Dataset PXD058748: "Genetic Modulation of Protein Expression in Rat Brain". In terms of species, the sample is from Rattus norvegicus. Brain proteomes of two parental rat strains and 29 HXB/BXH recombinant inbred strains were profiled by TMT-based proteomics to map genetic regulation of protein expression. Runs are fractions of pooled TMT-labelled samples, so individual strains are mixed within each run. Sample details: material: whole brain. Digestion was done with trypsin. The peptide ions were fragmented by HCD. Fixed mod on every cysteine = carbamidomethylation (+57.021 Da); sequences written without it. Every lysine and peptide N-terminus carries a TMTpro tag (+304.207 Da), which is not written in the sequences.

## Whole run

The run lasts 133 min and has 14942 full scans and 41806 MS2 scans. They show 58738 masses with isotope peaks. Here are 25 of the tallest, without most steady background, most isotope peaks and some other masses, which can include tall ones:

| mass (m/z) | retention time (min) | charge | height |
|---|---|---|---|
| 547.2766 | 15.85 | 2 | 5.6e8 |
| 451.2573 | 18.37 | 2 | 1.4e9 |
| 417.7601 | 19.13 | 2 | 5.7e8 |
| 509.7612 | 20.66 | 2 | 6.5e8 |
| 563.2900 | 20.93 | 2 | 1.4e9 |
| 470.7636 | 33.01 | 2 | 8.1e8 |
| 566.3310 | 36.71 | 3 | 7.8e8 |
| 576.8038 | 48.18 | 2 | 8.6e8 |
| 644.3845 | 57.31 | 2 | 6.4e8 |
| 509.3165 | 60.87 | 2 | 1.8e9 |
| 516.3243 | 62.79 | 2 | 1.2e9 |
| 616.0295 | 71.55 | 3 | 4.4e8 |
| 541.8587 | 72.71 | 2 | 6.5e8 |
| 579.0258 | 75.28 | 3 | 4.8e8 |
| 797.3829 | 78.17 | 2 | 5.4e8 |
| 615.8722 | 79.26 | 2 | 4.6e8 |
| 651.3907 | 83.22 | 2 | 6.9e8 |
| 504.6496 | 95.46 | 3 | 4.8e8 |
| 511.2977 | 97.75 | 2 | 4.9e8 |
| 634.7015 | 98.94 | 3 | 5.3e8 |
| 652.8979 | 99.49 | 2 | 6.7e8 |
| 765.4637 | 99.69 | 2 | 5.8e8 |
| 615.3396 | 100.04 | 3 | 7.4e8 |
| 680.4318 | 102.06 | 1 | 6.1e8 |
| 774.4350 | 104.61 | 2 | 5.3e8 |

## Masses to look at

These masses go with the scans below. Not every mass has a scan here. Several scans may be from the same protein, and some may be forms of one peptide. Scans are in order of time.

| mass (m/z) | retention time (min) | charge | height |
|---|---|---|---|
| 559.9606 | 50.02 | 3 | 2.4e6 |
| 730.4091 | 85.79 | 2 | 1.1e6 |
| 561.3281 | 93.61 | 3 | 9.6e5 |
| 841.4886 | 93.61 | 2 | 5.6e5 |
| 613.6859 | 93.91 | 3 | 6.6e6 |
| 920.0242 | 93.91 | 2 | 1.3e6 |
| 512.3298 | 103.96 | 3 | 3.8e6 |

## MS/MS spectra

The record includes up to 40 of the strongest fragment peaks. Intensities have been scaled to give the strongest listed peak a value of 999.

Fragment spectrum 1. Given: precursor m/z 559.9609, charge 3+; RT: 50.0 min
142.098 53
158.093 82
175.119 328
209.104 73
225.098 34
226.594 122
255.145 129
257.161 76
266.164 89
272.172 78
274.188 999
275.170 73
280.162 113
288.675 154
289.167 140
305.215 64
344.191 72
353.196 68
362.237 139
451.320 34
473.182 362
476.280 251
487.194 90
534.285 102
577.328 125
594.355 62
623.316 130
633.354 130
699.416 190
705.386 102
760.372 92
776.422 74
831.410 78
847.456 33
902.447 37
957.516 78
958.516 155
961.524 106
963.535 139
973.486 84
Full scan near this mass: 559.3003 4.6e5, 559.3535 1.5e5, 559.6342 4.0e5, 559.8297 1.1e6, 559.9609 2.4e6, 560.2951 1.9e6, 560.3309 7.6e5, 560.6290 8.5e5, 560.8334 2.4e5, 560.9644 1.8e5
Best candidate: GNTQAAAHSFDVR
How sure: firm, 99%
Protein: Protein odr-4 homolog (Odr4, A0A8I6AVP7)
Peak annotations: 274.188 y2, 175.119 y1, 476.280 b2, 362.237 b1, 623.316 y5, 577.328 b3, 705.386 b4, 760.372 y6, 487.194 internal HSFD, 973.486 y9, 158.093 y1-NH3, 831.410 y7, 257.161 y2-NH3, 776.422 b5, 209.104 internal AH, 305.215 whole tag, 902.447 y8, 225.098 internal HS, 847.456 b6

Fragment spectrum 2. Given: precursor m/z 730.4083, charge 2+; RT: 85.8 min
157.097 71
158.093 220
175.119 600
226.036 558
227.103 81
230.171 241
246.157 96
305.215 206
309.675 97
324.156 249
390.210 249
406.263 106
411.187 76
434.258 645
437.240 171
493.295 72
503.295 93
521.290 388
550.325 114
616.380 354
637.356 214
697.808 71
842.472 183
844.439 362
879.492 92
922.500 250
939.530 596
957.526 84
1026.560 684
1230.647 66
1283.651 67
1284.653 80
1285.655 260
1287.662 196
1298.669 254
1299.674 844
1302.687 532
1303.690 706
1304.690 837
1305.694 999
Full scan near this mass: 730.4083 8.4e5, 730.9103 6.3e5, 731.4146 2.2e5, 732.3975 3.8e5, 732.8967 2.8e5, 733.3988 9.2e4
Best candidate: ESPPEILSGAR
How sure: firm, 99%
Protein: Protein phosphatase 1, regulatory subunit 3F (Ppp1r3f, A0A8I6AHW4)
Peak annotations: 1026.560 y10, 434.258 b1, 175.119 y1, 939.530 y9, 521.290 b2, 844.439 b5, 616.380 y6, 922.500 y9-NH3, 324.156 internal PPE, 390.210 y4, 158.093 y1-NH3, 637.356 internal PPEILS, 305.215 whole tag, 842.472 y8, 437.240 internal PPEI, 550.325 internal PPEIL, 406.263 a1, 246.157 y2, 503.295 y5, 957.526 b6, 227.103 internal PE, 411.187 internal SPPE, 493.295 a2

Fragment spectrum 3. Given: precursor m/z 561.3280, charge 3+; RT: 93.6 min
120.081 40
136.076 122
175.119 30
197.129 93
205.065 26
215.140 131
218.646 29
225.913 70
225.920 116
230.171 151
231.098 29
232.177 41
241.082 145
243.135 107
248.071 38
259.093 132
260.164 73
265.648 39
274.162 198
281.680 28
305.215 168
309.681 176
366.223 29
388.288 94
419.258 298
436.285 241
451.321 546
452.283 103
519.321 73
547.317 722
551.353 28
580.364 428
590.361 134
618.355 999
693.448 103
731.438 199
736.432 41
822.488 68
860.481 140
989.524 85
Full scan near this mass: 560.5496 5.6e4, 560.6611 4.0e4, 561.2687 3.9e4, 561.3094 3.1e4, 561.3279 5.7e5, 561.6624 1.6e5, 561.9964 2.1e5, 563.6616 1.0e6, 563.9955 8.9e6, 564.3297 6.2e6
Best candidate: NQAIEELEK
How sure: firm, 99%
Protein: non-specific serine/threonine protein kinase (Stk26, A0A8I5ZV99)
Peak annotations: 618.355 b3, 547.317 b2, 451.321 y1, 580.364 y2, 419.258 b1, 731.438 b4, 305.215 whole tag, 241.082 internal EE-H2O, 860.481 b5, 590.361 a3, 259.093 internal EE, 215.140 internal IE-CO, 243.135 internal IE, 693.448 y3, 989.524 b6, 519.321 a2, 822.488 y4, 231.098 internal EE-CO, 281.680 y2-H2O++

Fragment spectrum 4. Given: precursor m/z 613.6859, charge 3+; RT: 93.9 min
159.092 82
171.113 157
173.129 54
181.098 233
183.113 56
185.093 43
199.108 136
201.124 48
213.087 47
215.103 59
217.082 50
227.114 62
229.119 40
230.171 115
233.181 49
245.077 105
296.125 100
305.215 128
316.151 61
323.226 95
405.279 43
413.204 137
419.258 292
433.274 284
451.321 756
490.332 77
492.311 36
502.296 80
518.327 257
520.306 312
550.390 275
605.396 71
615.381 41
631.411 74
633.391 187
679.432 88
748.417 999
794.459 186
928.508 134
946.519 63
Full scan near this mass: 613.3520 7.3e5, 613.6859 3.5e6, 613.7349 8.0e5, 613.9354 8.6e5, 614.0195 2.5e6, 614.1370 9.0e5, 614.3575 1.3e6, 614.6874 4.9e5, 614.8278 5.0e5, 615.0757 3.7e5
Best candidate: QSLDPTVDEVK
How sure: firm, 99%
Protein: Regulatory associated protein of MTOR, complex 1 (Rptor, D3ZDU2)
Peak annotations: 748.417 b4, 451.321 y1, 520.306 b2, 433.274 b1, 550.390 y2, 181.098 internal PT-H2O, 633.391 b3, 794.459 y4, 171.113 internal PT-CO, 413.204 internal SLDP, 199.108 internal PT, 928.508 b6-H2O, 305.215 whole tag, 245.077 internal DE, 679.432 y3, 502.296 b2-H2O, 605.396 a3, 946.519 b6, 316.151 internal SLD, 215.103 internal VD, 183.113 internal SL-H2O, 173.129 internal SL-CO, 217.082 internal DE-CO, 201.124 internal SL, 213.087 internal DP, 185.093 internal DP-CO, 405.279 a1, 615.381 b3-H2O, 229.119 internal LD, 492.311 a2

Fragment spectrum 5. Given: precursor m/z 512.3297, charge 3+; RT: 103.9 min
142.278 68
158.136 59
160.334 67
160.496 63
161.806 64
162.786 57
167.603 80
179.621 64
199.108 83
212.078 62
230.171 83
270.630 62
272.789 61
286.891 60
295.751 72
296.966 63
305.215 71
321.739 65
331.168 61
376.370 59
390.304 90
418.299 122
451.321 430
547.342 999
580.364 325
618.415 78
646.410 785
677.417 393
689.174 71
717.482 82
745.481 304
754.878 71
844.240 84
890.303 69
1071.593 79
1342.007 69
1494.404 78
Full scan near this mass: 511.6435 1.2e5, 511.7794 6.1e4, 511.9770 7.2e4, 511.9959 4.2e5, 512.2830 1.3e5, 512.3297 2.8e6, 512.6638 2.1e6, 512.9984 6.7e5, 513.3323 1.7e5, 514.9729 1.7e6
Best candidate: IEVVLPEK
How sure: firm, 99%
Protein: Apoptosis-inducing factor 3 (Aifm3, D3ZF03)
Peak annotations: 547.342 b2, 646.410 b3, 451.321 y1, 677.417 y3, 580.364 y2, 745.481 b4, 418.299 b1, 390.304 a1, 717.482 a4, 618.415 a3, 305.215 whole tag

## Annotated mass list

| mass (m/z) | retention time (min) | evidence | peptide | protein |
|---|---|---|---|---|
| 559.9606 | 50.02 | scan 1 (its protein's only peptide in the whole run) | GNTQAAAHSFDVR | Odr4 (rests on one peptide) |
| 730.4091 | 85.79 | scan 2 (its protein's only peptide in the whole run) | ESPPEILSGAR | Ppp1r3f (rests on one peptide) |
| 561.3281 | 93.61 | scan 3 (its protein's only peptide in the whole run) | NQAIEELEK | Stk26 (rests on one peptide) |
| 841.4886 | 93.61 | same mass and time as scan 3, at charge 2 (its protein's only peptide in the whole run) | NQAIEELEK | Stk26 (rests on one peptide) |
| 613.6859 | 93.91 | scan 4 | QSLDPTVDEVK | Rptor |
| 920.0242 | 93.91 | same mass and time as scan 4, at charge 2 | QSLDPTVDEVK | Rptor |
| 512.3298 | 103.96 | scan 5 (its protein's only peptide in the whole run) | IEVVLPEK | Aifm3 (rests on one peptide) |